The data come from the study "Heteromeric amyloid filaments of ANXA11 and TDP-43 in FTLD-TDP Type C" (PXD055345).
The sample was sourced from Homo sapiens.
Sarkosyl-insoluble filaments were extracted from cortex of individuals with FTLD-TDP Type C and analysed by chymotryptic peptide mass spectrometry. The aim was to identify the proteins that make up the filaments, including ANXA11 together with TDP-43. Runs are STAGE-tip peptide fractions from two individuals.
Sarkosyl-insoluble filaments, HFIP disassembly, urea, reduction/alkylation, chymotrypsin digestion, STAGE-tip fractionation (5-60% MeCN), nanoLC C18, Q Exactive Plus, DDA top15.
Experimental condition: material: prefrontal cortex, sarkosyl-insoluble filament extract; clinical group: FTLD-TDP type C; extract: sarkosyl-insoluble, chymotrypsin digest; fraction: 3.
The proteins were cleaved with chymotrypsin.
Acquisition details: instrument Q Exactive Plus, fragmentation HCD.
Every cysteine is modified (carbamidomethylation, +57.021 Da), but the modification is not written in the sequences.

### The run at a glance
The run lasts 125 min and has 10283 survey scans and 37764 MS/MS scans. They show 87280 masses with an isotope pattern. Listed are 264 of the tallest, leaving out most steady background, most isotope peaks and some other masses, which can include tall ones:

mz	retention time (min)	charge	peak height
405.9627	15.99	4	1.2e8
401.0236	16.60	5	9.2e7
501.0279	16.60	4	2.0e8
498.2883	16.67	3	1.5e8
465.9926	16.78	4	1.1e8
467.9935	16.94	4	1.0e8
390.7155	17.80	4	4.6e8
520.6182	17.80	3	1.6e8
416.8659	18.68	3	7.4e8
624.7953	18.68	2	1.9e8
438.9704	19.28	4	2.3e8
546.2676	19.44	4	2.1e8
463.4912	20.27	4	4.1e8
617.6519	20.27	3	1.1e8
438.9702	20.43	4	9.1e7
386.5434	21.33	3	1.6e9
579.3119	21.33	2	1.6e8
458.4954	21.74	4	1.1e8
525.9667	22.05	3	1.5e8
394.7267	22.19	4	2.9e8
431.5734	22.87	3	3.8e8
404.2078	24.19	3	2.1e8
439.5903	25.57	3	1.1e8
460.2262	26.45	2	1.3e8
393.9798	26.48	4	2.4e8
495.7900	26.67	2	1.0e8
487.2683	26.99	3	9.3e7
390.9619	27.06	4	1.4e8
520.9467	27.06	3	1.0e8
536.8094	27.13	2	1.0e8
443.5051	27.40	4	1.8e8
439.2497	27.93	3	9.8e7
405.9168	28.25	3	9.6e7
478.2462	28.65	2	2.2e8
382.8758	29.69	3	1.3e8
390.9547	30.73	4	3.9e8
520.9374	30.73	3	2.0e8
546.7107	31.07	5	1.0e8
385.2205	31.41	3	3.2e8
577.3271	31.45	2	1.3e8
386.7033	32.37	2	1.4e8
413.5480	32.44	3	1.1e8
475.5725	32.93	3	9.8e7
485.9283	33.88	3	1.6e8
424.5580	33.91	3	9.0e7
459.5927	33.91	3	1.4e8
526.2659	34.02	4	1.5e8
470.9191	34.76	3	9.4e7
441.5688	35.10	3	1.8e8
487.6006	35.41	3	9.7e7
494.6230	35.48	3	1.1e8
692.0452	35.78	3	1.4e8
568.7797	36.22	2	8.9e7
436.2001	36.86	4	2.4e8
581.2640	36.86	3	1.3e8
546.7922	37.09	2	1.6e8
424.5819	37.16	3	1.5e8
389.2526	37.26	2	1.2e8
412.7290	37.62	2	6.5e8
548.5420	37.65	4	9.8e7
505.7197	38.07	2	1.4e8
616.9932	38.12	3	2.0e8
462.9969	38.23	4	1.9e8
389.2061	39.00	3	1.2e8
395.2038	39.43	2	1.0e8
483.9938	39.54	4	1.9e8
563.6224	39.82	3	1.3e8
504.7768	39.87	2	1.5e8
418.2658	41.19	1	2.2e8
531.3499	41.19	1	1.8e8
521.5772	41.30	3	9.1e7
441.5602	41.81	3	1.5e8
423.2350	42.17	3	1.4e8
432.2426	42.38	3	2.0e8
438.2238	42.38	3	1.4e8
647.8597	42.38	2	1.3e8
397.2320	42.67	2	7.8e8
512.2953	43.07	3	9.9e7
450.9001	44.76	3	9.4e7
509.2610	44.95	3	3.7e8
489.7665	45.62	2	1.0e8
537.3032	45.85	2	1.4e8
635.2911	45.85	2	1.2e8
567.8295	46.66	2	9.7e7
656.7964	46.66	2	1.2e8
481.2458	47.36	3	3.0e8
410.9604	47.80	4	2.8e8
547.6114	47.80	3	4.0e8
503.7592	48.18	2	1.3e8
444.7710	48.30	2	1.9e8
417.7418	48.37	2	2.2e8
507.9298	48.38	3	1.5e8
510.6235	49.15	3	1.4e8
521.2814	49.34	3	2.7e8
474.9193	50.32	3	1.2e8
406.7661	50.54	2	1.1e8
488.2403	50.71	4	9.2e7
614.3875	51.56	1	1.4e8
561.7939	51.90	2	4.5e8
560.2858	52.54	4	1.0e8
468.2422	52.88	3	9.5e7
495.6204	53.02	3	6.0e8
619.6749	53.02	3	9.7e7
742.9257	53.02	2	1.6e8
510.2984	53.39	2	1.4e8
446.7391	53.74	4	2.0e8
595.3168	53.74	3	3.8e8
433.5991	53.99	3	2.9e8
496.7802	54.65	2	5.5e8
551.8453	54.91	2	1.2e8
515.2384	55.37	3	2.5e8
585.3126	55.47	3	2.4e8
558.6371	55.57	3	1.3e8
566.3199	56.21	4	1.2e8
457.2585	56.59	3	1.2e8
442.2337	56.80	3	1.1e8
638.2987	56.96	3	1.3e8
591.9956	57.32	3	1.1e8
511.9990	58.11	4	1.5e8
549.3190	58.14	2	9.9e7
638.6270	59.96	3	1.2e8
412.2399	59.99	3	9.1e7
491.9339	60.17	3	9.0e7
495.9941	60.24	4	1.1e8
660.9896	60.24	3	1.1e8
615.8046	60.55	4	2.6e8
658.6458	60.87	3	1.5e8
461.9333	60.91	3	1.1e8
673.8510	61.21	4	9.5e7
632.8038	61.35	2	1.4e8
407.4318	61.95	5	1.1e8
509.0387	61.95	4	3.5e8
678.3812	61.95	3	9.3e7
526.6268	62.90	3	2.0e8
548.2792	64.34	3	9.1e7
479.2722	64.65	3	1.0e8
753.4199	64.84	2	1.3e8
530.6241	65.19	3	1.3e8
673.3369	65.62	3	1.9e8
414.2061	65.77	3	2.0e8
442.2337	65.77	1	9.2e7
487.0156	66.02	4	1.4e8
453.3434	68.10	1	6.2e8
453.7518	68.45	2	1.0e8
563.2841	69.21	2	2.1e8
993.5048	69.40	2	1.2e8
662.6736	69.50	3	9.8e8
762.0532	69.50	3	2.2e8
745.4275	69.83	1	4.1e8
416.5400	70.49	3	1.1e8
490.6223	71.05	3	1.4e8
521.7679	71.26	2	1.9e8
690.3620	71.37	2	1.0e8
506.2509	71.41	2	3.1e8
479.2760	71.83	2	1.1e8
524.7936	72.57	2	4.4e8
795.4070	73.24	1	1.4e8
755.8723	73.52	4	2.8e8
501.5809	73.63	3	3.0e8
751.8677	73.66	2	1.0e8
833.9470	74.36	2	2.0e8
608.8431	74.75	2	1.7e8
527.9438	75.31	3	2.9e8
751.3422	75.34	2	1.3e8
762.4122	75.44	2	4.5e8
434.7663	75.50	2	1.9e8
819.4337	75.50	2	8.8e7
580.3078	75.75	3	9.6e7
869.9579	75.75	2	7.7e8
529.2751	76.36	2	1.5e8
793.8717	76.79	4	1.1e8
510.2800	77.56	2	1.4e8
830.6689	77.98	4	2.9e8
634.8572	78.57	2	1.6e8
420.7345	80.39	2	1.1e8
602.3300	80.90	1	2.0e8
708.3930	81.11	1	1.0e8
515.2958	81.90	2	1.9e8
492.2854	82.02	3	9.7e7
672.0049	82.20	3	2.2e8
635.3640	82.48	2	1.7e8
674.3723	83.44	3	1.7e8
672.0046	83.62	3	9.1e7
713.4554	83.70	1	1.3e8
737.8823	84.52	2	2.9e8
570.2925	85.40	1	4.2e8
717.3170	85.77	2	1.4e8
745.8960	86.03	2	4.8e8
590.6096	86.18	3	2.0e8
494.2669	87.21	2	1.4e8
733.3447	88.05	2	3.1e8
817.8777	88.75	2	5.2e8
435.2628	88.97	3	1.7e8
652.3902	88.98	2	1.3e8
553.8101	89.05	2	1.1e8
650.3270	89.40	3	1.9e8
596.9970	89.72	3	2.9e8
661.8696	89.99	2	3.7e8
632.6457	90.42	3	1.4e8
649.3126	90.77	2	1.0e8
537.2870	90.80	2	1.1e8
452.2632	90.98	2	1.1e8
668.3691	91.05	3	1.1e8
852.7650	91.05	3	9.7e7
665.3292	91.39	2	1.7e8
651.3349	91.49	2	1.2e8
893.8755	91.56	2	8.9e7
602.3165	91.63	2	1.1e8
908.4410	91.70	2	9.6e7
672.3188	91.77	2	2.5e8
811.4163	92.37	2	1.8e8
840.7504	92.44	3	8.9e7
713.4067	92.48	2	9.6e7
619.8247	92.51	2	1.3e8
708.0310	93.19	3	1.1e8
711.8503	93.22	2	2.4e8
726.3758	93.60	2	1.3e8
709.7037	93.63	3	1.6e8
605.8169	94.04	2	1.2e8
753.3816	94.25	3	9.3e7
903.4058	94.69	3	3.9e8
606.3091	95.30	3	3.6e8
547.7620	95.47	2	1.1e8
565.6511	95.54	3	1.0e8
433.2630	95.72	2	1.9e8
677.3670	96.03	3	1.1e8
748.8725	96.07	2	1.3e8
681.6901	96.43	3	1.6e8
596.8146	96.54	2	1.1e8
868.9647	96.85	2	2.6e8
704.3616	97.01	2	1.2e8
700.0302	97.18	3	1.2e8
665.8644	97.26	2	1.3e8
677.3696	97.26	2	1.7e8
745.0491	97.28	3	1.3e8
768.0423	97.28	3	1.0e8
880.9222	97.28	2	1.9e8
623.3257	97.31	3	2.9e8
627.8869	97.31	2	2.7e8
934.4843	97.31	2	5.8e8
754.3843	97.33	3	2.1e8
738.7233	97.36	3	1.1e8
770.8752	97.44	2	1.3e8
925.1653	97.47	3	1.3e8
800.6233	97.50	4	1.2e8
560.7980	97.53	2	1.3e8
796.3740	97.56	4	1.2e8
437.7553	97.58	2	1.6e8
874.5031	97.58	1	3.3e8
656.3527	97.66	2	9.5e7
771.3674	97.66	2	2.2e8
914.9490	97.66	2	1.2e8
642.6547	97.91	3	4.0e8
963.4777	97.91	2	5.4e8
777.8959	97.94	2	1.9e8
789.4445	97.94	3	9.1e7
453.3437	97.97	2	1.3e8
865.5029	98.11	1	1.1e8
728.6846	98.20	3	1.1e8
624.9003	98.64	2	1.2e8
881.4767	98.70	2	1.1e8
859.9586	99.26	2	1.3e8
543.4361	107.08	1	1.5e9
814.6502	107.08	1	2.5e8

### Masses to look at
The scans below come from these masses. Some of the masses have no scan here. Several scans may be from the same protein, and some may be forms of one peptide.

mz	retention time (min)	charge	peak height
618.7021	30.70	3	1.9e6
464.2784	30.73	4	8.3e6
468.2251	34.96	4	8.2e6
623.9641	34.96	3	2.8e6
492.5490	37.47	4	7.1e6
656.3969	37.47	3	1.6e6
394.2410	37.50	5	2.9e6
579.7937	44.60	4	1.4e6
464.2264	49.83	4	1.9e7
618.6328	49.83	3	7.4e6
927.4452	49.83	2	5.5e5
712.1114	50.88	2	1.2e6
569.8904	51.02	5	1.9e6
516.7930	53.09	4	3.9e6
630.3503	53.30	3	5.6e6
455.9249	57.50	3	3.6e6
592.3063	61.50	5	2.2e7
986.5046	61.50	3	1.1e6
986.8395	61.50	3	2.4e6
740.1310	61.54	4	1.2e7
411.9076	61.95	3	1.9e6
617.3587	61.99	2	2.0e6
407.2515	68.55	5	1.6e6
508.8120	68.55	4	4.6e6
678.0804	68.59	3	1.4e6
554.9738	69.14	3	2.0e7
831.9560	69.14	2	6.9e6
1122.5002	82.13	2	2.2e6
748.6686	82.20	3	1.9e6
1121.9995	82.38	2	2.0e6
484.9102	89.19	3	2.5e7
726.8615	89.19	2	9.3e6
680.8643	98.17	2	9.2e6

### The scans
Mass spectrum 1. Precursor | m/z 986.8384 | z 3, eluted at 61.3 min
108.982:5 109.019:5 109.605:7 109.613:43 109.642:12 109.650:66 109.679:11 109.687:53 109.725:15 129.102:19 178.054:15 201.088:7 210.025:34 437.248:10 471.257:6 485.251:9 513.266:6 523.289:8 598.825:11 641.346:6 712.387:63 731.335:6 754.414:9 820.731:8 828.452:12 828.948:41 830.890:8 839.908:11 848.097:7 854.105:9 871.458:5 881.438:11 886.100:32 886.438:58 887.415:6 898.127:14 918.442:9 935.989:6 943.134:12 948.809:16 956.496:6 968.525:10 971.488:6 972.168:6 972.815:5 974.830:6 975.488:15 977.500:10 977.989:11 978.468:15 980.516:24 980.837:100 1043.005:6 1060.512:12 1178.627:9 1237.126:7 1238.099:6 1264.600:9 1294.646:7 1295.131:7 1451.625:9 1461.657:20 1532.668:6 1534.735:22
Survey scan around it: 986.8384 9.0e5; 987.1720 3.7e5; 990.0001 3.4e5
Interpreted peaks:
- 437.248: y8++
- 598.825: y11++ +PPE
- 712.387: y13++ +VQ
- 918.442: y16++ +CHD
- 1237.126: y22++
- 1294.646: y23++ +D
- 485.251: b4+
- 1534.735: b13+
- 881.438: b15++ +VQ
- 1043.005: b18++ +PPE
- 1178.627: y11-H2O+
- 980.516: p-H2O+++
- 980.837: p-NH3+++
Best match: NVRDIKIGPECHDVQPPEGRSRDGLL as its M+1 isotope, about even, 60%
Protein: Pleckstrin homology domain-containing family B member 1 (PLEKHB1, Q9UF11), if the peptide is right

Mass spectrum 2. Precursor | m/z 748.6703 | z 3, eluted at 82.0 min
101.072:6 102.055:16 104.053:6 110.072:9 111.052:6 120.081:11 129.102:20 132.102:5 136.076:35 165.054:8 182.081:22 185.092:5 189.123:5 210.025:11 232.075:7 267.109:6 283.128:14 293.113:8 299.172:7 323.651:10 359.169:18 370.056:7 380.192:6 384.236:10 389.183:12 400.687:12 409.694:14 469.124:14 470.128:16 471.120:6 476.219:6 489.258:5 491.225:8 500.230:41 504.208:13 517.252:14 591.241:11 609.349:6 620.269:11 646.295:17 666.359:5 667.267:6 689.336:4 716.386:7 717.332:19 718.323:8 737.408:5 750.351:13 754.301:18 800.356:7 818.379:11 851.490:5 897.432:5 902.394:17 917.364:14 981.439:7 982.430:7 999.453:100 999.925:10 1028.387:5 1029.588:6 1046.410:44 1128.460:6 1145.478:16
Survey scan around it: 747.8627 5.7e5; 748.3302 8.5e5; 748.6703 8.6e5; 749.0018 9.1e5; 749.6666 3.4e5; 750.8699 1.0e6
Interpreted peaks:
- 182.081: y1+ +Y
- 283.128: y2+ +T
- 620.269: y5+ +HEA
- 902.394: y8+ +PNA
- 999.453: y9+ +P
- 500.230: y9++
- 185.092: b2+ +SP
- 476.219: b4+ +YQ
- 591.241: b5+ +D
- 754.301: b6+ +Y
- 917.364: b7+ +Y
- 1046.410: b8+ +E
- 1145.478: b9+ +V
- 981.439: y9-H2O+
- 982.430: y9-NH3+
- 491.225: y9-H2O++
- 818.379: y14-NH3++
- 1028.387: b8-H2O+
- 1128.460: b9-NH3+
- 267.109: int(HE)
- 293.113: int(YE)
- 380.192: int(PPNA)
- 389.183: int(PYQ)
- 504.208: int(PYQD)
- 517.252: int(PPNAH)
- 646.295: int(PPNAHE)
- 101.072: imm. Q
- 102.055: imm. E
- 110.072: imm. H
- 136.076: imm. Y
Best match: SPYQDYYEVVPPNAHEATY as its M+1 isotope, almost certain, 99%
Protein: Pleckstrin homology domain-containing family B member 1 (PLEKHB1, Q9UF11)

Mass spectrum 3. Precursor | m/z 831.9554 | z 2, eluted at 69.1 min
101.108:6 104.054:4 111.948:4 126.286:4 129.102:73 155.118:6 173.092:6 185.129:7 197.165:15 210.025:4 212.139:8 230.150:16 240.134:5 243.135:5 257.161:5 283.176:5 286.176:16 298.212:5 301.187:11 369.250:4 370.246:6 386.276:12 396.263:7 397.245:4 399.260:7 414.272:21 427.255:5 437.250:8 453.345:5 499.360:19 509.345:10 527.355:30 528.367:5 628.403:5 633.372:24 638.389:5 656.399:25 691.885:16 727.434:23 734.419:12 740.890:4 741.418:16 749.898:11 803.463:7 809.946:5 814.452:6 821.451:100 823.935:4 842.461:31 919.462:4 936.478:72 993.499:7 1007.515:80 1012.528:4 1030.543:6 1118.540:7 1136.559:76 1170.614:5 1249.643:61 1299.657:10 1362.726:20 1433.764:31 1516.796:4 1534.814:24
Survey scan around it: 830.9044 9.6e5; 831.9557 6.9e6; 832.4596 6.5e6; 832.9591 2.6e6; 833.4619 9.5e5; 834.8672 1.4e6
Interpreted peaks:
- 437.250: y3+ +RVY
- 633.372: y5+ +PV
- 734.419: y6+ +T
- 821.451: y7+ +S
- 936.478: y8+ +N(deam)
- 1007.515: y9+ +A
- 1136.559: y10+ +E
- 1249.643: y11+ +L
- 1362.726: y12+ +L
- 1433.764: y13+ +A
- 1534.814: y14+ +T
- 230.150: b2+ +KT
- 301.187: b3+ +A
- 414.272: b4+ +L
- 527.355: b5+ +L
- 656.399: b6+ +E
- 727.434: b7+ +A
- 842.461: b8+ +N(deam)
- 1030.543: b10+ +ST
- 691.885: b13++ +PVR
- 741.418: b14++ +V
- 1118.540: y10-H2O+
- 1516.796: y14-H2O+
- 212.139: b2-H2O+
- 283.176: b3-H2O+
- 396.263: b4-H2O+
- 397.245: b4-NH3+
- 509.345: b5-H2O+
- 638.389: b6-H2O+
- 1012.528: b10-H2O+
- 101.108: a1+
- 386.276: a4+
- 499.360: a5+
- 628.403: a6+
- 173.092: int(TA)
- 185.129: int(AL)
- 243.135: int(LE)
- 286.176: int(TAL)
- 298.212: int(ALL)
- 399.260: int(TALL)
- 427.255: int(ALLE)
Best match: KTALLEAN(deam)STPVRVY, almost certain, 99%
Protein: a variant or close relative of Pleckstrin homology domain-containing family B member 1 (PLEKHB1, Q9UF11)

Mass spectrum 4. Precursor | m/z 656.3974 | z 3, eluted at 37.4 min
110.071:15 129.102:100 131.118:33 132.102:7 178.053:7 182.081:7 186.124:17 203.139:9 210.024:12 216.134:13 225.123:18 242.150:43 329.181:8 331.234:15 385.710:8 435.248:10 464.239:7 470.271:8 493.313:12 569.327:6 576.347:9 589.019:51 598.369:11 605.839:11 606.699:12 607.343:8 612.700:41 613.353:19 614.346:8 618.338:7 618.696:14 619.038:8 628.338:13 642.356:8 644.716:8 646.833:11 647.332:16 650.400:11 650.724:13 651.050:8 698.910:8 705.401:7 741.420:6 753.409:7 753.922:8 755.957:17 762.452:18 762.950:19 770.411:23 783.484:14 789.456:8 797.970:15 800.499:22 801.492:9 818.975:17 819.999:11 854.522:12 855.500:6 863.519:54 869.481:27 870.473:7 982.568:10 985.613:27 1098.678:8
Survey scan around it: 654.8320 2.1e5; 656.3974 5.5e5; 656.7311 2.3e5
Interpreted peaks:
- 132.102: y1+ +L
- 203.139: y2+ +A
- 331.234: y3+ +K
- 800.499: y8+
- 985.613: y10+ +GK
- 493.313: y10++
- 755.957: y16++
- 819.999: y17++ +K
- 863.519: y18++ +S
- 242.150: b2+ +LQ
- 329.181: b3+ +S
- 642.356: b6+ +KNA
- 770.411: b8+ +GA
- 385.710: b8++
- 869.481: b9+ +V
- 435.248: b9++
- 982.568: b10+ +I
- 818.975: b17++
- 854.522: y18-H2O++
- 225.123: b2-NH3+
- 753.922: b16-NH3++
- 650.400: p-H2O+++
- 650.724: p-NH3+++
- 186.124: int(GK)
- 216.134: int(SK)
Best match: LQSKNAGAVIGKGGKNIKAL, almost certain, 99%
Protein: Heterogeneous nuclear ribonucleoprotein K (HNRNPK, P61978)

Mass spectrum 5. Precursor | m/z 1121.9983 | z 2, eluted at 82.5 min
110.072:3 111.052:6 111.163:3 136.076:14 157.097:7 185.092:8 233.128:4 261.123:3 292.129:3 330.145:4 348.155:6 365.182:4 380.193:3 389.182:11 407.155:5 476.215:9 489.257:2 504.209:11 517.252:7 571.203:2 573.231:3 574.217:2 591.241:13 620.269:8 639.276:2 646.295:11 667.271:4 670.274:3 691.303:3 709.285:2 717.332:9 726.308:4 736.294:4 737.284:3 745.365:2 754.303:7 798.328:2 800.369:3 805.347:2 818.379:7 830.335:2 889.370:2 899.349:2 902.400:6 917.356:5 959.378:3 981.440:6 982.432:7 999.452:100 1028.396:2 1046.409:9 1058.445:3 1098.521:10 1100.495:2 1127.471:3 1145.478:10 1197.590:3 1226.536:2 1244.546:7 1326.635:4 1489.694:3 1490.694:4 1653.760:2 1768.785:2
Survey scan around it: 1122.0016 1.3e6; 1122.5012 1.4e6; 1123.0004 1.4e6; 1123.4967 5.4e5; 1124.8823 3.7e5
Interpreted peaks:
- 620.269: y5+
- 691.303: y6+ +A
- 805.347: y7+ +N
- 902.400: y8+ +P
- 999.452: y9+ +P
- 1098.521: y10+ +V
- 1197.590: y11+ +V
- 1326.635: y12+ +E
- 1489.694: y13+ +Y
- 185.092: b2+ +SP
- 348.155: b3+ +Y
- 476.215: b4+ +Q
- 591.241: b5+ +D
- 754.303: b6+ +Y
- 1046.409: b8+ +YE
- 1145.478: b9+ +V
- 1244.546: b10+ +V
- 981.440: y9-H2O+
- 982.432: y9-NH3+
- 330.145: b3-H2O+
- 573.231: b5-H2O+
- 574.217: b5-NH3+
- 736.294: b6-H2O+
- 737.284: b6-NH3+
- 899.349: b7-H2O+
- 1028.396: b8-H2O+
- 1127.471: b9-H2O+
- 1226.536: b10-H2O+
- 157.097: a2+
- 726.308: a6+
- 233.128: int(PY-CO)
- 261.123: int(PY)
- 292.129: int(YQ)
- 380.193: int(PPNA)
- 389.182: int(PYQ)
- 407.155: int(YQD)
- 504.209: int(PYQD)
- 517.252: int(PPNAH)
- 571.203: int(DYYE)
- 646.295: int(PPNAHE)
- 667.271: int(PYQDY)
- 830.335: int(PYQDYY)
- 110.072: imm. H
- 136.076: imm. Y
- 1490.694: y13+ iso1
Best match: SPYQDYYEVVPPNAHEATY, almost certain, 99%
Protein: Pleckstrin homology domain-containing family B member 1 (PLEKHB1, Q9UF11)

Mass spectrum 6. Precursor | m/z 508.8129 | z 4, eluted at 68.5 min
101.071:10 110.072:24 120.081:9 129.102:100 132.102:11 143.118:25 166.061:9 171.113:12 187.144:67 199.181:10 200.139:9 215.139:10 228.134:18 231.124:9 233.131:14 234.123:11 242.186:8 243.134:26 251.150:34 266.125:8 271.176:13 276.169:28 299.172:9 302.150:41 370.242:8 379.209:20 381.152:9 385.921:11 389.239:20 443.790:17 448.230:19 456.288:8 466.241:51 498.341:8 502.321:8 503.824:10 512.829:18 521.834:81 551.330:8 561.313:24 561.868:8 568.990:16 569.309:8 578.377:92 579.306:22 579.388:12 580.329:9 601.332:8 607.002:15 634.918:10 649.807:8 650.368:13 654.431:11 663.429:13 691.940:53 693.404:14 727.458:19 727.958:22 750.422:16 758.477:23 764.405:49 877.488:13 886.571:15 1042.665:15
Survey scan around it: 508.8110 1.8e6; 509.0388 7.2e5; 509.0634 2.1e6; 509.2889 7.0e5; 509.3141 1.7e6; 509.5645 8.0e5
Interpreted peaks:
- 132.102: y1+ +L
- 389.239: y3+ +KE
- 502.321: y4+ +I
- 758.477: y7+ +GAK
- 886.571: y8+ +K
- 443.790: y8++
- 1042.665: y10+ +GV
- 521.834: y10++
- 578.377: y11++ +I
- 385.921: y11+++
- 634.918: y12++ +I
- 663.429: y13++ +G
- 691.940: y14++ +G
- 727.458: y15++ +A
- 251.150: b2+ +IH
- 379.209: b3+ +Q
- 466.241: b4+ +S
- 650.368: b6+ +LA
- 764.405: b8+ +GG
- 877.488: b9+ +I
- 243.134: y2-H2O+
- 512.829: y10-H2O++
- 448.230: b4-H2O+
- 561.313: b5-H2O+
- 693.404: b15-NH3++
- 143.118: int(GI-CO)
- 171.113: int(GI)
- 200.139: int(AK)
- 228.134: int(GGI)
- 242.186: int(KI)
- 266.125: int(HQ)
- 299.172: int(LAGG)
- 370.242: int(GAKI)
- 101.071: imm. Q
- 110.072: imm. H
- 727.958: y15++ iso1
Best match: IHQSLAGGIIGVKGAKIKEL, almost certain, 99%
Protein: Heterogeneous nuclear ribonucleoprotein K (HNRNPK, P61978)

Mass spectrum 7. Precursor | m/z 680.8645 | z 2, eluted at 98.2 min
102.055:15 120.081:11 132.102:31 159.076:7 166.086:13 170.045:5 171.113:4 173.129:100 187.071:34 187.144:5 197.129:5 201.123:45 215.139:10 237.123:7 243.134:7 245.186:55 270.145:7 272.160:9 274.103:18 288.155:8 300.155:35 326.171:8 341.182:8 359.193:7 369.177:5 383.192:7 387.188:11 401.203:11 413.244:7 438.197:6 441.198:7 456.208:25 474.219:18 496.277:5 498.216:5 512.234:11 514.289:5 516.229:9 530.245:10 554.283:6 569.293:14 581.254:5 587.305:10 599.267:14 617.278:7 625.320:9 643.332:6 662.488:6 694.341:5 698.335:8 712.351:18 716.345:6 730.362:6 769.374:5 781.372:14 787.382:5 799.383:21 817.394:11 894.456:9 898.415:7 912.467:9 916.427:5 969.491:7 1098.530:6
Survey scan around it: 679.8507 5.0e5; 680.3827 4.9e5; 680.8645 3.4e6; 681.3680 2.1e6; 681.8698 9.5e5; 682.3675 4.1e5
Interpreted peaks:
- 132.102: y1+ +L
- 245.186: y2+ +I
- 201.123: b2+ +SI
- 288.155: b3+ +S
- 359.193: b4+ +A
- 474.219: b5+ +D
- 587.305: b6+ +I
- 716.345: b7+ +E
- 817.394: b8+ +T
- 413.244: y4-H2O+
- 270.145: b3-H2O+
- 341.182: b4-H2O+
- 456.208: b5-H2O+
- 569.293: b6-H2O+
- 698.335: b7-H2O+
- 799.383: b8-H2O+
- 912.467: b9-H2O+
- 969.491: b10-H2O+
- 1098.530: b11-H2O+
- 173.129: a2+
- 159.076: int(SA)
- 171.113: int(IG)
- 187.071: int(AD)
- 187.144: int(TI-CO)
- 197.129: int(TI-H2O)
- 215.139: int(TI)
- 243.134: int(IE)
- 272.160: int(ISA)
- 274.103: int(SAD)
- 300.155: int(ADI)
- 387.188: int(ISAD)
- 401.203: int(ETIG)
- 102.055: imm. E
Best match: SISADIETIGEIL, almost certain, 99%
Protein: Heterogeneous nuclear ribonucleoprotein K (HNRNPK, P61978)

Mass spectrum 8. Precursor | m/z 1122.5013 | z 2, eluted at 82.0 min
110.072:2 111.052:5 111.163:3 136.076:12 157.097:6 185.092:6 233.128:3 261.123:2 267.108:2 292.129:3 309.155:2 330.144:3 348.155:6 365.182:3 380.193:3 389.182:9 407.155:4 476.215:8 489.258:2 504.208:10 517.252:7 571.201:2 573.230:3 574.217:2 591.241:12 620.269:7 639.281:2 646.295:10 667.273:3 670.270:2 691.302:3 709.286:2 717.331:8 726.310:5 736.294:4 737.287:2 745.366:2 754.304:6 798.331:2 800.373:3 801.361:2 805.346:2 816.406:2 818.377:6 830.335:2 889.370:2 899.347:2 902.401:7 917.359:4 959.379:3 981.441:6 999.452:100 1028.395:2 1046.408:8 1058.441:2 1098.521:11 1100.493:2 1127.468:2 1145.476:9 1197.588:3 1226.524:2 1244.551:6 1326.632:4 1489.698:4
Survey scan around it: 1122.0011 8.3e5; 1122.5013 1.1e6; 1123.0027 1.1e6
Interpreted peaks:
- 620.269: y5+
- 691.302: y6+ +A
- 805.346: y7+ +N
- 902.401: y8+ +P
- 999.452: y9+ +P
- 1098.521: y10+ +V
- 1197.588: y11+ +V
- 1326.632: y12+ +E
- 1489.698: y13+ +Y
- 185.092: b2+ +SP
- 348.155: b3+ +Y
- 476.215: b4+ +Q
- 591.241: b5+ +D
- 754.304: b6+ +Y
- 917.359: b7+ +Y
- 1046.408: b8+ +E
- 1145.476: b9+ +V
- 1244.551: b10+ +V
- 981.441: y9-H2O+
- 818.377: y14-NH3++
- 330.144: b3-H2O+
- 573.230: b5-H2O+
- 574.217: b5-NH3+
- 736.294: b6-H2O+
- 899.347: b7-H2O+
- 1028.395: b8-H2O+
- 1127.468: b9-H2O+
- 1226.524: b10-H2O+
- 157.097: a2+
- 726.310: a6+
- 889.370: a7+
- 233.128: int(PY-CO)
- 261.123: int(PY)
- 267.108: int(HE)
- 292.129: int(YQ)
- 309.155: int(PPN)
- 380.193: int(PPNA)
- 389.182: int(PYQ)
- 407.155: int(YQD)
- 504.208: int(PYQD)
- 517.252: int(PPNAH)
- 571.201: int(DYYE)
- 646.295: int(PPNAHE)
- 667.273: int(PYQDY)
- 830.335: int(PYQDYY)
- 110.072: imm. H
- 136.076: imm. Y
Best match: SPYQDYYEVVPPNAHEATY as its M+1 isotope, almost certain, 99%
Protein: Pleckstrin homology domain-containing family B member 1 (PLEKHB1, Q9UF11)

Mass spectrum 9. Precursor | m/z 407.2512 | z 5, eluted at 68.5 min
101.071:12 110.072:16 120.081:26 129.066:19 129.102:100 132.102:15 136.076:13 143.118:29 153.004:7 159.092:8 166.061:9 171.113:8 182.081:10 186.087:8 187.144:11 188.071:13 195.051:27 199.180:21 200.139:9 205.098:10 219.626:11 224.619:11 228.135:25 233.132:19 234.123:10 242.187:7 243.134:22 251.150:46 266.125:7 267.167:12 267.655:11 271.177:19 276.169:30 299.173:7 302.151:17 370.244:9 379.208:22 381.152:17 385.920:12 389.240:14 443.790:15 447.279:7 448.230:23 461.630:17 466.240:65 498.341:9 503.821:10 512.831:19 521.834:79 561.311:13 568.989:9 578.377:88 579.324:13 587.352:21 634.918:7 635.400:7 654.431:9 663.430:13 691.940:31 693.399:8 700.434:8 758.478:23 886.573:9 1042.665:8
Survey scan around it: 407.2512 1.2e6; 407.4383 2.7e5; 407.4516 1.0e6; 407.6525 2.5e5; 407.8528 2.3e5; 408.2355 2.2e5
Same neutral mass as scan 6, in a different charge state and at about the same time. The peaks in common include scan 6's y8++, y10+, y10++, y11++, y11+++, y12++, y13++ and y14++.
Interpreted peaks:
- 132.102: y1+ +L
- 389.240: y3+ +KE
- 758.478: y7+
- 886.573: y8+ +K
- 443.790: y8++
- 1042.665: y10+ +GV
- 521.834: y10++
- 578.377: y11++ +I
- 385.920: y11+++
- 634.918: y12++ +I
- 663.430: y13++ +G
- 691.940: y14++ +G
- 461.630: y14+++
- 251.150: b2+ +IH
- 379.208: b3+ +Q
- 466.240: b4+ +S
- 579.324: b5+ +L
- 243.134: y2-H2O+
- 512.831: y10-H2O++
- 654.431: y13-H2O++
- 448.230: b4-H2O+
- 224.619: b4-H2O++
- 561.311: b5-H2O+
- 693.399: b15-NH3++
- 129.066: int(AG)
- 143.118: int(GI-CO)
- 171.113: int(GI)
- 186.087: int(AGG)
- 200.139: int(AK)
- 228.135: int(GGI)
- 242.187: int(KI)
- 266.125: int(HQ)
- 299.173: int(LAGG)
- 370.244: int(GAKI)
- 101.071: imm. Q
- 110.072: imm. H
Best match: IHQSLAGGIIGVKGAKIKEL, almost certain, 99%
Protein: Heterogeneous nuclear ribonucleoprotein K (HNRNPK, P61978)

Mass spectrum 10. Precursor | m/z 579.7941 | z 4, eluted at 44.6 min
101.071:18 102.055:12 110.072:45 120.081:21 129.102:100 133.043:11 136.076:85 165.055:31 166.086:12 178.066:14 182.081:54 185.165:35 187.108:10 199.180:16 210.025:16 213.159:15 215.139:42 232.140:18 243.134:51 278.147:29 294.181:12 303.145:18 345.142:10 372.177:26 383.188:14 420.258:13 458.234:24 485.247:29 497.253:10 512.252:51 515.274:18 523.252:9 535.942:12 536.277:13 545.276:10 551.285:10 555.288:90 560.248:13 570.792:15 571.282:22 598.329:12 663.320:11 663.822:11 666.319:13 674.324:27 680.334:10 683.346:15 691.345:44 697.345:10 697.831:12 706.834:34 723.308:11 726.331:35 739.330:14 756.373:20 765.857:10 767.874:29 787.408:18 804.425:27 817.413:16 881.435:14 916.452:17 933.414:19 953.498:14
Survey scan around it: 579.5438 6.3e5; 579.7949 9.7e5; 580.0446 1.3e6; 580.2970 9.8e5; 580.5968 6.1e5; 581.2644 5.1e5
Interpreted peaks:
- 232.140: y2+ +GR
- 458.234: y4+ +PE
- 555.288: y5+ +P
- 278.147: y5++
- 683.346: y6+ +Q
- 739.330: y13++
- 916.452: y16++ +IKI
- 551.285: y19++++ +VRD
- 485.247: b4+
- 598.329: b5+ +I
- 420.258: b7++ +KI
- 767.874: b13++
- 512.252: b13+++
- 817.413: b14++ +V
- 545.276: b14+++
- 881.435: b15++ +Q
- 666.319: y6-NH3+
- 101.071: imm. Q
- 102.055: imm. E
- 110.072: imm. H
- 133.043: imm. C(cam)
Best match: NVRDIKIGPECHDVQPPEGR, highly likely, 90%
Protein: Pleckstrin homology domain-containing family B member 1 (PLEKHB1, Q9UF11)

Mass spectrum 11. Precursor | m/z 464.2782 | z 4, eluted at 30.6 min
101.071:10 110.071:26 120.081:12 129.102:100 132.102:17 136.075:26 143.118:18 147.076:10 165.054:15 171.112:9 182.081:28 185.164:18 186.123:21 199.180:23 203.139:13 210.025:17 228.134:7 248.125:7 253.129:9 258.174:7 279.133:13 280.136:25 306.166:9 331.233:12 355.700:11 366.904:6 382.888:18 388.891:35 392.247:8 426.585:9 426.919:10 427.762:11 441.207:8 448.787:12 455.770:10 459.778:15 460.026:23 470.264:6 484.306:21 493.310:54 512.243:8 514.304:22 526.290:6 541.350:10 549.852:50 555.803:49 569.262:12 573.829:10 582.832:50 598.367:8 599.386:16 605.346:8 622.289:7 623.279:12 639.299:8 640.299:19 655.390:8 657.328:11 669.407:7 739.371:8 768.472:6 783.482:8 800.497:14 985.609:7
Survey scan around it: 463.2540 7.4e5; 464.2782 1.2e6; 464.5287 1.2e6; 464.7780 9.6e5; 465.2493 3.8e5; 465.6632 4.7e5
Relative to scan 4, this peptide measures about 113.09 Da lighter. The peaks in common include that scan's y1+, y2+, y3+, y8+, y10+ and y10++. Moved by the same mass: that scan's b8+ to 657.328 (b7+ here).
Interpreted peaks:
- 132.102: y1+ +L
- 203.139: y2+ +A
- 331.233: y3+ +K
- 800.497: y8+
- 985.609: y10+ +GK
- 493.310: y10++
- 549.852: y11++ +I
- 366.904: y11+++
- 599.386: y12++ +V
- 657.328: b7+
- 441.207: b4-NH3+
- 512.243: b5-NH3+
- 569.262: b6-NH3+
- 640.299: b7-NH3+
- 739.371: b8-NH3+
- 101.071: a1+
- 459.778: p-H2O++++
- 460.026: p-NH3++++
- 228.134: int(GAV)
Best match: QSKNAGAVIGKGGKNIKAL, highly likely, 90%
Protein: Heterogeneous nuclear ribonucleoprotein K (HNRNPK, P61978)

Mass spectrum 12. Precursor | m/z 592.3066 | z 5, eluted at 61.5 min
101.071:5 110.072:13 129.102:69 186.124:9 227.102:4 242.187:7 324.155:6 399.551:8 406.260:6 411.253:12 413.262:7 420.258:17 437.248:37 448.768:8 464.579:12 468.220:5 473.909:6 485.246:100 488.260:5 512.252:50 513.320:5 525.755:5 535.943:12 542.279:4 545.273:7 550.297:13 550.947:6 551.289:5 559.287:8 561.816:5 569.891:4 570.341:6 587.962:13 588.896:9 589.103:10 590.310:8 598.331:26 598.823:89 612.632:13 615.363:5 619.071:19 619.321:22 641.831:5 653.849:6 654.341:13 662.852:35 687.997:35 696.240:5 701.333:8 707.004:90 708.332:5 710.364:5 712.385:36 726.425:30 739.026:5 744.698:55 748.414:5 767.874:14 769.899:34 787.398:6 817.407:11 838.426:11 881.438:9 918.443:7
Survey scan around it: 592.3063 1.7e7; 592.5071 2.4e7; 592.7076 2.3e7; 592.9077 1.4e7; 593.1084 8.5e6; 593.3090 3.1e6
Compared with scan 10, the neutral mass is about 641.35 Da heavier. Shared peaks include scan 10's b4+, b5+, b7++, b13++, b13+++, b14++, b14+++ and b15++. Shifted by that mass, divided by the ion's charge: scan 10's y5++ to 598.823 (y11++ here).
Interpreted peaks:
- 437.248: y8++
- 550.297: y10++ +PE
- 598.823: y11++ +P
- 399.551: y11+++
- 662.852: y12++ +Q
- 712.385: y13++ +V
- 769.899: y14++ +D
- 838.426: y15++ +H
- 559.287: y15+++
- 918.443: y16++ +C
- 612.632: y16+++
- 687.997: y18+++ +PE
- 707.004: y19+++ +G
- 744.698: y20+++ +I
- 787.398: y21+++ +K
- 485.246: b4+
- 598.331: b5+ +I
- 726.425: b6+ +K
- 420.258: b7++ +I
- 448.768: b8++ +G
- 561.816: b10++ +PE
- 641.831: b11++ +C
- 710.364: b12++ +H
- 473.909: b12+++
- 767.874: b13++ +D
- 512.252: b13+++
- 817.407: b14++ +V
- 545.273: b14+++
- 881.438: b15++ +Q
- 587.962: b15+++
- 590.310: y11-NH3++
- 653.849: y12-H2O++
- 654.341: y12-NH3++
- 468.220: b4-NH3+
- 411.253: b7-H2O++
- 186.124: a2+
- 588.896: p-NH3^5
- 227.102: int(PE)
- 242.187: int(IK)
- 324.155: int(PPE)
- 101.071: imm. Q
- 110.072: imm. H
Best match: NVRDIKIGPECHDVQPPEGRSRDGLL, almost certain, 99%
Protein: Pleckstrin homology domain-containing family B member 1 (PLEKHB1, Q9UF11)

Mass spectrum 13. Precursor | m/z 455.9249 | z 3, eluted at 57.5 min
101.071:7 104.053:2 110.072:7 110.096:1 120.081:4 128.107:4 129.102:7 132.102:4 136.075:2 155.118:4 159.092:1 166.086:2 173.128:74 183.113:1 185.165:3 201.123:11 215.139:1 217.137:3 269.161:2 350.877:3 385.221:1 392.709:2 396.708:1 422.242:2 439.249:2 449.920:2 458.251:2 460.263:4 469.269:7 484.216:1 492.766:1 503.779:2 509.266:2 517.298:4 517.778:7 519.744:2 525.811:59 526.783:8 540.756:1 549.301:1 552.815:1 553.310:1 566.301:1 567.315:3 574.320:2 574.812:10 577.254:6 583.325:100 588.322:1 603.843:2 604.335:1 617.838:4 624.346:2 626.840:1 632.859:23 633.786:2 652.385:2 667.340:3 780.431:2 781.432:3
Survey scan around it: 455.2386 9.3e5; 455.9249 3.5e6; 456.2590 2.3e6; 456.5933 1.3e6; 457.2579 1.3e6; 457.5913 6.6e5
Interpreted peaks:
- 132.102: y1+ +L
- 269.161: y2+ +H
- 652.385: y6+
- 781.432: y7+ +E
- 469.269: y8++ +R
- 525.811: y9++ +L
- 350.877: y9+++
- 583.325: y10++ +N(deam)
- 632.859: y11++ +V
- 422.242: y11+++
- 201.123: b2+ +TV
- 492.766: b9++
- 549.301: b10++ +L
- 617.838: b11++ +H
- 460.263: y8-H2O++
- 517.298: y9-NH3++
- 574.320: y10-H2O++
- 574.812: y10-NH3++
- 624.346: y11-NH3++
- 183.113: b2-H2O+
- 173.128: a2+
- 449.920: p-H2O+++
- 385.221: int(N(deam)LR)
- 110.072: imm. H
Best match: TVN(deam)LREGGRLHL, almost certain, 99%
Protein: Pleckstrin homology domain-containing family B member 1 (PLEKHB1, Q9UF11)

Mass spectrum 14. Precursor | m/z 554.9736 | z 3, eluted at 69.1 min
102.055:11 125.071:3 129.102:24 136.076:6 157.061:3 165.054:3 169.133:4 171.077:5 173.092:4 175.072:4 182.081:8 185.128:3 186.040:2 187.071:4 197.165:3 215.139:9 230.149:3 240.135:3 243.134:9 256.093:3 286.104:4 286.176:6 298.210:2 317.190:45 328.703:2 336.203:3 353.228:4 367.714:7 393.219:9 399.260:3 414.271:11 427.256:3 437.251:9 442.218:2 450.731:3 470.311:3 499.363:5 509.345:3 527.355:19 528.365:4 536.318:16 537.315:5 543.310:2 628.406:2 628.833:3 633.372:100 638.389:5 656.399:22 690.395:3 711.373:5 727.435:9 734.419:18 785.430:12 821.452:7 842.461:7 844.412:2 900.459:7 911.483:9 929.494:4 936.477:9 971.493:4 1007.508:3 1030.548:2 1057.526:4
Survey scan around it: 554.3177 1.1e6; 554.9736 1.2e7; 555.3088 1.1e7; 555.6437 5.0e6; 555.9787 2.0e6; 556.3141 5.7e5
Same neutral mass as scan 3, in a different charge state and at about the same time. Shared peaks include that scan's b8+, b10+, y3+, y5+, y6+, y7+, y8+ and y9+.
Interpreted peaks:
- 182.081: y1+ +Y
- 437.251: y3+ +RV
- 536.318: y4+ +V
- 633.372: y5+ +P
- 317.190: y5++
- 734.419: y6+ +T
- 367.714: y6++
- 821.452: y7+ +S
- 936.477: y8+ +N(deam)
- 1007.508: y9+ +A
- 230.149: b2+ +KT
- 414.271: b4+ +AL
- 527.355: b5+ +L
- 656.399: b6+ +E
- 328.703: b6++
- 727.435: b7+ +A
- 842.461: b8+ +N(deam)
- 929.494: b9+ +S
- 1030.548: b10+ +T
- 509.345: b5-H2O+
- 638.389: b6-H2O+
- 911.483: b9-H2O+
- 499.363: a5+
- 628.406: a6+
- 173.092: int(TA)
- 185.128: int(AL)
- 187.071: int(AN(deam))
- 215.139: int(LE-CO)
- 243.134: int(LE)
- 286.176: int(TAL)
- 298.210: int(ALL)
- 353.228: int(PVR)
- 399.260: int(TALL)
- 427.256: int(ALLE)
- 102.055: imm. E
- 136.076: imm. Y
Best match: KTALLEAN(deam)STPVRVY, almost certain, 99%
Protein: a variant or close relative of Pleckstrin homology domain-containing family B member 1 (PLEKHB1, Q9UF11)

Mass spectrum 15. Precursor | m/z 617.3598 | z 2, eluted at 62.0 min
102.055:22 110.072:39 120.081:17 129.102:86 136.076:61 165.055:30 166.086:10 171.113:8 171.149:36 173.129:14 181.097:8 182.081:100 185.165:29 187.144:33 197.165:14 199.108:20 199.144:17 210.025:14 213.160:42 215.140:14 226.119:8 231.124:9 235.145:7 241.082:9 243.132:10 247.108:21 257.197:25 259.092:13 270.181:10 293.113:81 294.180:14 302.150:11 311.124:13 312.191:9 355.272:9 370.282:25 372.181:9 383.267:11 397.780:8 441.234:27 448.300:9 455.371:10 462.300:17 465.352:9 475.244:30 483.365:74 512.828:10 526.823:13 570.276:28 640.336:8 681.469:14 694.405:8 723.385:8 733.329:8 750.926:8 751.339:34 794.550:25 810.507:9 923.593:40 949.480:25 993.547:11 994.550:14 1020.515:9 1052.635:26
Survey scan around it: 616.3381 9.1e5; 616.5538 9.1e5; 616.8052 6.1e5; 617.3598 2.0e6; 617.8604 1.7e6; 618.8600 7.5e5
Interpreted peaks:
- 182.081: y1+ +Y
- 311.124: y2+ +E
- 257.197: b2+ +KK
- 370.282: b3+ +I
- 483.365: b4+ +I
- 681.469: b6+ +PT
- 794.550: b7+ +L
- 397.780: b7++
- 923.593: b8+ +E
- 462.300: b8++
- 1052.635: b9+ +E
- 526.823: b9++
- 293.113: y2-H2O+
- 465.352: b4-H2O+
- 455.371: a4+
- 171.113: int(PT-CO)
- 181.097: int(PT-H2O)
- 187.144: int(TL-CO)
- 199.108: int(PT)
- 215.140: int(TL)
- 241.082: int(EE-H2O)
- 259.092: int(EE)
- 294.180: int(IPT-H2O)
- 312.191: int(IPT)
- 355.272: int(KII)
- 441.234: int(PTLE)
- 570.276: int(PTLEE)
- 102.055: imm. E
- 136.076: imm. Y
Best match: KKIIPTLEEY, almost certain, 99%
Protein: a variant or close relative of Heterogeneous nuclear ribonucleoprotein K (HNRNPK, P61978)

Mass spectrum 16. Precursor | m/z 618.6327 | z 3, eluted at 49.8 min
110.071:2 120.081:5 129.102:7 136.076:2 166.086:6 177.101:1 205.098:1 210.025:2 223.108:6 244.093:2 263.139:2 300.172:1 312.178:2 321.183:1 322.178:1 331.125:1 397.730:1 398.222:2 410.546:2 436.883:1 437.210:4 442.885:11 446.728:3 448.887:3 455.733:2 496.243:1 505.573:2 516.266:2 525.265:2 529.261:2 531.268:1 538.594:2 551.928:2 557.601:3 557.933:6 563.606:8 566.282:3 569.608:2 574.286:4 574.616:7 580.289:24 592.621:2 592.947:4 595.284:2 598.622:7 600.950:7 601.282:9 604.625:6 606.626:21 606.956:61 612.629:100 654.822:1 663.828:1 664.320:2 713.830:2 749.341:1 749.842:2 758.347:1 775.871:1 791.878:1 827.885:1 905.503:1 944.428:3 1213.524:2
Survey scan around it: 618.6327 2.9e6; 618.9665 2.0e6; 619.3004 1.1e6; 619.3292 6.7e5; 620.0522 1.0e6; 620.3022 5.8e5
Interpreted peaks:
- 166.086: y1+ +F
- 223.108: y2+ +G
- 322.178: y3+ +V
- 944.428: y8+
- 1213.524: y11+ +PGD
- 713.830: y13++ +GR
- 791.878: y14++ +R
- 580.289: y15+++ +R
- 321.183: b5++
- 398.222: b7++ +PG
- 455.733: b8++ +D
- 205.098: y2-H2O+
- 312.178: b5-H2O++
- 446.728: b8-H2O++
- 663.828: b11-H2O++
- 664.320: b11-NH3++
- 758.347: b13-NH3++
- 612.629: p-H2O+++
- 120.081: imm. F
- 136.076: imm. Y
Best match: DRRGRPGDRYDGMVGF, almost certain, 99%
Protein: Heterogeneous nuclear ribonucleoprotein K (HNRNPK, P61978)

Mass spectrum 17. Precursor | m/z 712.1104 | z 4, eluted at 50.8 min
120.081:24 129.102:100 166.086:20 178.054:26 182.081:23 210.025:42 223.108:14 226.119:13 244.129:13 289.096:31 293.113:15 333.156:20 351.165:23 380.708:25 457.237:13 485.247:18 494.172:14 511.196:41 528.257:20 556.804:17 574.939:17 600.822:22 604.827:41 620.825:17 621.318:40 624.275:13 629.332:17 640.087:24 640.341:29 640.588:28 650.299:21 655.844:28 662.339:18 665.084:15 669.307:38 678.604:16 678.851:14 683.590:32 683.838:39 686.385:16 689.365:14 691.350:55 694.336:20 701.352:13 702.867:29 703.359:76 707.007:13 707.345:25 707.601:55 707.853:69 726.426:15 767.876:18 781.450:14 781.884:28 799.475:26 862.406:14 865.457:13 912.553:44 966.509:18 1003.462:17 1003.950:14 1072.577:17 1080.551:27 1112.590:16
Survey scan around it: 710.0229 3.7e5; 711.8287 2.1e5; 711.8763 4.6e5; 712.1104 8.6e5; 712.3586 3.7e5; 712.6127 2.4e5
Interpreted peaks:
- 380.708: y7++
- 655.844: y12++
- 781.884: y14++ +HD
- 574.939: y15+++ +C
- 650.299: y17+++ +PE
- 1003.462: y18++ +G
- 669.307: y18+++
- 707.007: y19+++ +I
- 485.247: b4+
- 726.426: b6+ +IK
- 767.876: b13++
- 701.352: b12-H2O++
- 707.601: p-NH3++++
- 707.345: y19+++ iso1
- 707.853: p-NH3++++ iso1
Best match: NVRDIKIGPECHDVQPPEGRSRDGL as its M+1 isotope, highly likely, 90%
Protein: Pleckstrin homology domain-containing family B member 1 (PLEKHB1, Q9UF11)

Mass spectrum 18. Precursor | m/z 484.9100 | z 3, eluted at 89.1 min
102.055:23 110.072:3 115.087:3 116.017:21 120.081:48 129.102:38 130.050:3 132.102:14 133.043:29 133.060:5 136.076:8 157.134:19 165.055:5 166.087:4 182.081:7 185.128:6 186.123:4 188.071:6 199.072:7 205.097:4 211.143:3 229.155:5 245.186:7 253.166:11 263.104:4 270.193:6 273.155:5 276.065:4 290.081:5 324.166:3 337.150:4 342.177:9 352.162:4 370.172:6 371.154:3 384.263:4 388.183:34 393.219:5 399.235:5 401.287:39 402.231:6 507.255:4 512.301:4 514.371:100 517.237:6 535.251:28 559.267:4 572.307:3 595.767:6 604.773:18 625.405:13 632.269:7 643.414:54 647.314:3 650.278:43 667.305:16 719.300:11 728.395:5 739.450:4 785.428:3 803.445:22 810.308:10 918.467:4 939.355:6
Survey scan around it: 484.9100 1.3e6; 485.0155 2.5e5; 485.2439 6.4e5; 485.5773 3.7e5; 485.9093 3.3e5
Interpreted peaks:
- 132.102: y1+ +L
- 245.186: y2+ +L
- 401.287: y3+ +R
- 514.371: y4+ +L
- 643.414: y5+ +E
- 803.445: y6+ +C
- 402.231: y6++
- 918.467: y7+ +D
- 186.123: b2+ +KG
- 273.155: b3+ +S
- 388.183: b4+ +D
- 535.251: b5+ +F
- 650.278: b6+ +D
- 810.308: b7+ +C
- 939.355: b8+ +E
- 604.773: b10++ +LR
- 384.263: y3-NH3+
- 625.405: y5-H2O+
- 785.428: y6-H2O+
- 393.219: y6-H2O++
- 370.172: b4-H2O+
- 371.154: b4-NH3+
- 517.237: b5-H2O+
- 632.269: b6-H2O+
- 595.767: b10-H2O++
- 507.255: a5+
- 263.104: int(DF)
- 270.193: int(LR)
- 276.065: int(DC)
- 290.081: int(CE)
- 399.235: int(ELR)
- 559.267: int(CELR)
- 102.055: imm. E
- 120.081: imm. F
- 133.043: imm. C(cam)
Best match: KGSDFDCELRLL, almost certain, 99%
Protein: Heterogeneous nuclear ribonucleoprotein K (HNRNPK, P61978)

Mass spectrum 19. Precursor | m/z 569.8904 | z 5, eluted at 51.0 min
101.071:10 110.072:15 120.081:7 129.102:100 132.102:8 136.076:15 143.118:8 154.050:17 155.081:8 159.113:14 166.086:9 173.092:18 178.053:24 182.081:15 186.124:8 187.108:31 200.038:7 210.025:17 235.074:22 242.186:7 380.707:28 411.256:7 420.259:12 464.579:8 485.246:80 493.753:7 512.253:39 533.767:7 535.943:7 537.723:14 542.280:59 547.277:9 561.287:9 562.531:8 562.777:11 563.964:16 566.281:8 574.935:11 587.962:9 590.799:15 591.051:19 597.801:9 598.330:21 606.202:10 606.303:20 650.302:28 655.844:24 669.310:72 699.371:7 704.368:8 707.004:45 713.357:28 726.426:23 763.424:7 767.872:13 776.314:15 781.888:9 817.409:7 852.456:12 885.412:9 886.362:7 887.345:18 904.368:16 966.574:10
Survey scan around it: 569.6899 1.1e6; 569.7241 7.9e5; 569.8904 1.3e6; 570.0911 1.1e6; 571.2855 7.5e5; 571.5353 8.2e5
Interpreted peaks:
- 132.102: y1+ +L
- 380.707: y7++
- 493.753: y9++ +PE
- 542.280: y10++ +P
- 655.844: y12++ +VQ
- 713.357: y13++ +D
- 781.888: y14++ +H
- 574.935: y15+++ +C
- 650.302: y17+++ +PE
- 669.310: y18+++ +G
- 707.004: y19+++ +I
- 485.246: b4+
- 598.330: b5+ +I
- 726.426: b6+ +K
- 420.259: b7++ +I
- 767.872: b13++
- 512.253: b13+++
- 817.409: b14++ +V
- 587.962: b15+++ +Q
- 533.767: y10-NH3++
- 597.801: y11-NH3++
- 411.256: b7-H2O++
- 186.124: a2+
- 566.281: p-NH3^5
- 155.081: int(GP)
- 242.186: int(IK)
- 101.071: imm. Q
- 110.072: imm. H
Best match: NVRDIKIGPECHDVQPPEGRSRDGL as its M+1 isotope, almost certain, 99%
Protein: Pleckstrin homology domain-containing family B member 1 (PLEKHB1, Q9UF11)

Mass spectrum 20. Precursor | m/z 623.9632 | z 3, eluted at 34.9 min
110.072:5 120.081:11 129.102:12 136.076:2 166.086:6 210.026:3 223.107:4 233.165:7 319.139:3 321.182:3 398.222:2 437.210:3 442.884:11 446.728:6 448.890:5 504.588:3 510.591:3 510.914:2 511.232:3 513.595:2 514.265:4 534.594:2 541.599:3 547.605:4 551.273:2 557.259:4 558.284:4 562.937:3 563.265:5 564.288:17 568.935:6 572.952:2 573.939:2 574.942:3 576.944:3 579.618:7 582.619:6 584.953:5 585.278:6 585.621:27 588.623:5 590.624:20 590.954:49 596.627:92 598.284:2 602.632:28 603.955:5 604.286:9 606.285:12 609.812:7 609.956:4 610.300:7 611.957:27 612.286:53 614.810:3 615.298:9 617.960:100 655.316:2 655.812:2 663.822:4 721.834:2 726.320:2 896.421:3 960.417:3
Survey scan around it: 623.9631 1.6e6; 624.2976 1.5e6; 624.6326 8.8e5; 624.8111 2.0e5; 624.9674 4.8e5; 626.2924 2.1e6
Compared with scan 16, this peptide measures about 15.99 Da heavier. Shared peaks include scan 16's b5++, b7++, y1+ and y2+. Shifted by that mass, divided by the ion's charge: scan 16's y8+ to 960.417, y13++ to 721.834, y15+++ to 585.621.
Interpreted peaks:
- 166.086: y1+ +F
- 223.107: y2+ +G
- 960.417: y8+
- 721.834: y13++
- 585.621: y15+++ +RR
- 321.182: b5++
- 398.222: b7++ +PG
- 896.421: y8-CH4SO+
- 446.728: b8-H2O++
- 663.822: b11-H2O++
- 602.632: p-CH4SO+++
- 617.960: p-H2O+++
- 120.081: imm. F
- 136.076: imm. Y
Best match: DRRGRPGDRYDGM(ox)VGF, highly likely, 90%
Protein: Heterogeneous nuclear ribonucleoprotein K (HNRNPK, P61978)

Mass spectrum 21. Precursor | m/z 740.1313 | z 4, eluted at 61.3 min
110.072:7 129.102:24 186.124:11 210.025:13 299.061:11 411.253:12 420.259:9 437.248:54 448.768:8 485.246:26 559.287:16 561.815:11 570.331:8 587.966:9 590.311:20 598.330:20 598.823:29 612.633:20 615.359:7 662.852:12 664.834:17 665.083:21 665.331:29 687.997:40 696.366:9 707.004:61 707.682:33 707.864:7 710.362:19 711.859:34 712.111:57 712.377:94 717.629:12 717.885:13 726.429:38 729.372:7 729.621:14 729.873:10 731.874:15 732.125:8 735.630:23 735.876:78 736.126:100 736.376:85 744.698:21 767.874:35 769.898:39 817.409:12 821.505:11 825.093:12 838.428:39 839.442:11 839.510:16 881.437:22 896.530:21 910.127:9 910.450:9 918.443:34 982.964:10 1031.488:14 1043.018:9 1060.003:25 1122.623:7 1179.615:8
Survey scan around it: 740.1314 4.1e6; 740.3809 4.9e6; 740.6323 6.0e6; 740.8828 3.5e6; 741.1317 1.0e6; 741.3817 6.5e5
Same neutral mass as scan 12, in a different charge state and at about the same time. Recurring here: scan 12's y14++, y15++, y15+++, y16++, y16+++, y18+++, y19+++ and y20+++.
Interpreted peaks:
- 437.248: y8++
- 598.823: y11++ +PPE
- 662.852: y12++ +Q
- 769.898: y14++ +DV
- 838.428: y15++ +H
- 559.287: y15+++
- 918.443: y16++ +C
- 612.633: y16+++
- 982.964: y17++ +E
- 1031.488: y18++ +P
- 687.997: y18+++
- 1060.003: y19++ +G
- 707.004: y19+++
- 744.698: y20+++ +I
- 825.093: y22+++ +IK
- 485.246: b4+
- 598.330: b5+ +I
- 726.429: b6+ +K
- 839.510: b7+ +I
- 420.259: b7++
- 896.530: b8+ +G
- 448.768: b8++
- 1122.623: b10+ +PE
- 561.815: b10++
- 710.362: b12++ +CH
- 767.874: b13++ +D
- 817.409: b14++ +V
- 881.437: b15++ +Q
- 587.966: b15+++
- 1043.018: b18++ +PPE
- 1179.615: y11-NH3+
- 590.311: y11-NH3++
- 821.505: b7-H2O+
- 411.253: b7-H2O++
- 186.124: a2+
- 570.331: a5+
- 735.630: p-H2O++++
- 735.876: p-NH3++++
- 110.072: imm. H
- 736.126: p-NH3++++ iso1
- 736.376: p-NH3++++ iso2
Best match: NVRDIKIGPECHDVQPPEGRSRDGLL, almost certain, 99%
Protein: Pleckstrin homology domain-containing family B member 1 (PLEKHB1, Q9UF11)

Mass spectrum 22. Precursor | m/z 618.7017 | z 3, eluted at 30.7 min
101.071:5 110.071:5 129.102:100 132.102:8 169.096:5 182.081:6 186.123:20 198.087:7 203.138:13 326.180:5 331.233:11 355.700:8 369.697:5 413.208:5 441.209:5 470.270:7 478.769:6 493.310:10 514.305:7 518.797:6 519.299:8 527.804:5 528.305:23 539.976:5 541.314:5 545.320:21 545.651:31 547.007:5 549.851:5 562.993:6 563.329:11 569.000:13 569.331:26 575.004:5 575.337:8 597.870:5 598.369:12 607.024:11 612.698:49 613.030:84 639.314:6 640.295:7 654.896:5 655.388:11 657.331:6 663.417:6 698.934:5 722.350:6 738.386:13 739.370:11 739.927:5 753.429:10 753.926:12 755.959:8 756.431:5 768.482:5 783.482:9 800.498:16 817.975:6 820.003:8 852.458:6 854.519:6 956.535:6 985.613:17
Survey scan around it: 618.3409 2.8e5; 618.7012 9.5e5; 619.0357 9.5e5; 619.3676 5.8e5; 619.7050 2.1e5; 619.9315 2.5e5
The same neutral mass as scan 11, in a different charge state and at about the same time. Shared peaks include scan 11's b7+, y1+, y2+, y3+, y8+, y10+, y10++ and y11++.
Interpreted peaks:
- 132.102: y1+ +L
- 203.138: y2+ +A
- 331.233: y3+ +K
- 800.498: y8+
- 985.613: y10+ +GK
- 493.310: y10++
- 549.851: y11++ +I
- 663.417: y14++ +GAV
- 698.934: y15++ +A
- 755.959: y16++ +N
- 820.003: y17++ +K
- 547.007: y17+++
- 657.331: b7+
- 527.804: b11++
- 654.896: y14-NH3++
- 854.519: y18-H2O++
- 198.087: b2-H2O+
- 326.180: b3-H2O+
- 441.209: b4-NH3+
- 639.314: b7-H2O+
- 738.386: b8-H2O+
- 739.370: b8-NH3+
- 369.697: b8-H2O++
- 852.458: b9-NH3+
- 518.797: b11-H2O++
- 753.429: b16-H2O++
- 753.926: b16-NH3++
- 817.975: b17-NH3++
- 101.071: a1+
- 612.698: p-H2O+++
- 613.030: p-NH3+++
- 186.123: int(GK)
Best match: QSKNAGAVIGKGGKNIKAL, almost certain, 99%
Protein: Heterogeneous nuclear ribonucleoprotein K (HNRNPK, P61978)

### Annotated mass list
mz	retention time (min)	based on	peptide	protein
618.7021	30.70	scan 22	QSKNAGAVIGKGGKNIKAL	HNRNPK
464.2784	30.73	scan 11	QSKNAGAVIGKGGKNIKAL	HNRNPK
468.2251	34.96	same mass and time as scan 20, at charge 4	DRRGRPGDRYDGM(ox)VGF	HNRNPK
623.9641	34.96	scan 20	DRRGRPGDRYDGM(ox)VGF	HNRNPK
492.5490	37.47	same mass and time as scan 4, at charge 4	LQSKNAGAVIGKGGKNIKAL	HNRNPK
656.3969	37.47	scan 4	LQSKNAGAVIGKGGKNIKAL	HNRNPK
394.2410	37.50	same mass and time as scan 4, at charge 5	LQSKNAGAVIGKGGKNIKAL	HNRNPK
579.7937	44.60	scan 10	NVRDIKIGPECHDVQPPEGR	PLEKHB1
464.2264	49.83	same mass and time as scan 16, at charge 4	DRRGRPGDRYDGMVGF	HNRNPK
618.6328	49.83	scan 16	DRRGRPGDRYDGMVGF	HNRNPK
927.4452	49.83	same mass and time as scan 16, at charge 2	DRRGRPGDRYDGMVGF	HNRNPK
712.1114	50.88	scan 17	NVRDIKIGPECHDVQPPEGRSRDGL as its M+1 isotope	PLEKHB1
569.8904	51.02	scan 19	NVRDIKIGPECHDVQPPEGRSRDGL as its M+1 isotope	PLEKHB1
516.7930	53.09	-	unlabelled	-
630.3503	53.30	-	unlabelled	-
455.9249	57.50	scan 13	TVN(deam)LREGGRLHL	PLEKHB1
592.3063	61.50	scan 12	NVRDIKIGPECHDVQPPEGRSRDGLL	PLEKHB1
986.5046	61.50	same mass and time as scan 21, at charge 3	NVRDIKIGPECHDVQPPEGRSRDGLL	PLEKHB1
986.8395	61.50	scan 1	NVRDIKIGPECHDVQPPEGRSRDGLL as its M+1 isotope (uncertain)	PLEKHB1, if the peptide is right
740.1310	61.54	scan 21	NVRDIKIGPECHDVQPPEGRSRDGLL	PLEKHB1
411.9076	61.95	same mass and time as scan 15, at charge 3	KKIIPTLEEY	a variant or close relative of HNRNPK
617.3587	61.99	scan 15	KKIIPTLEEY	a variant or close relative of HNRNPK
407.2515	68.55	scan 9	IHQSLAGGIIGVKGAKIKEL	HNRNPK
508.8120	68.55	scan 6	IHQSLAGGIIGVKGAKIKEL	HNRNPK
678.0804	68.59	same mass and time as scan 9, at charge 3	IHQSLAGGIIGVKGAKIKEL	HNRNPK
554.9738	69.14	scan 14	KTALLEAN(deam)STPVRVY	a variant or close relative of PLEKHB1
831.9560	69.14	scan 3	KTALLEAN(deam)STPVRVY	a variant or close relative of PLEKHB1
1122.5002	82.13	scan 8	SPYQDYYEVVPPNAHEATY as its M+1 isotope	PLEKHB1
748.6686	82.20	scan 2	SPYQDYYEVVPPNAHEATY as its M+1 isotope	PLEKHB1
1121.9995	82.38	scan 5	SPYQDYYEVVPPNAHEATY	PLEKHB1
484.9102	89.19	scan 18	KGSDFDCELRLL	HNRNPK
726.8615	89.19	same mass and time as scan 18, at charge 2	KGSDFDCELRLL	HNRNPK
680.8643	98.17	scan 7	SISADIETIGEIL	HNRNPK

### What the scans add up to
- Scans 2, 3, 5, 8, 10, 12, 13, 14, 17, 19 and 21: 6 peptides of Pleckstrin homology domain-containing family B member 1 (PLEKHB1, Q9UF11) or of its close relatives. Scan 1 may belong here too.
- Scans 4, 6, 7, 9, 11, 15, 16, 18, 20 and 22: 7 peptides of Heterogeneous nuclear ribonucleoprotein K (HNRNPK, P61978) or of its close relatives.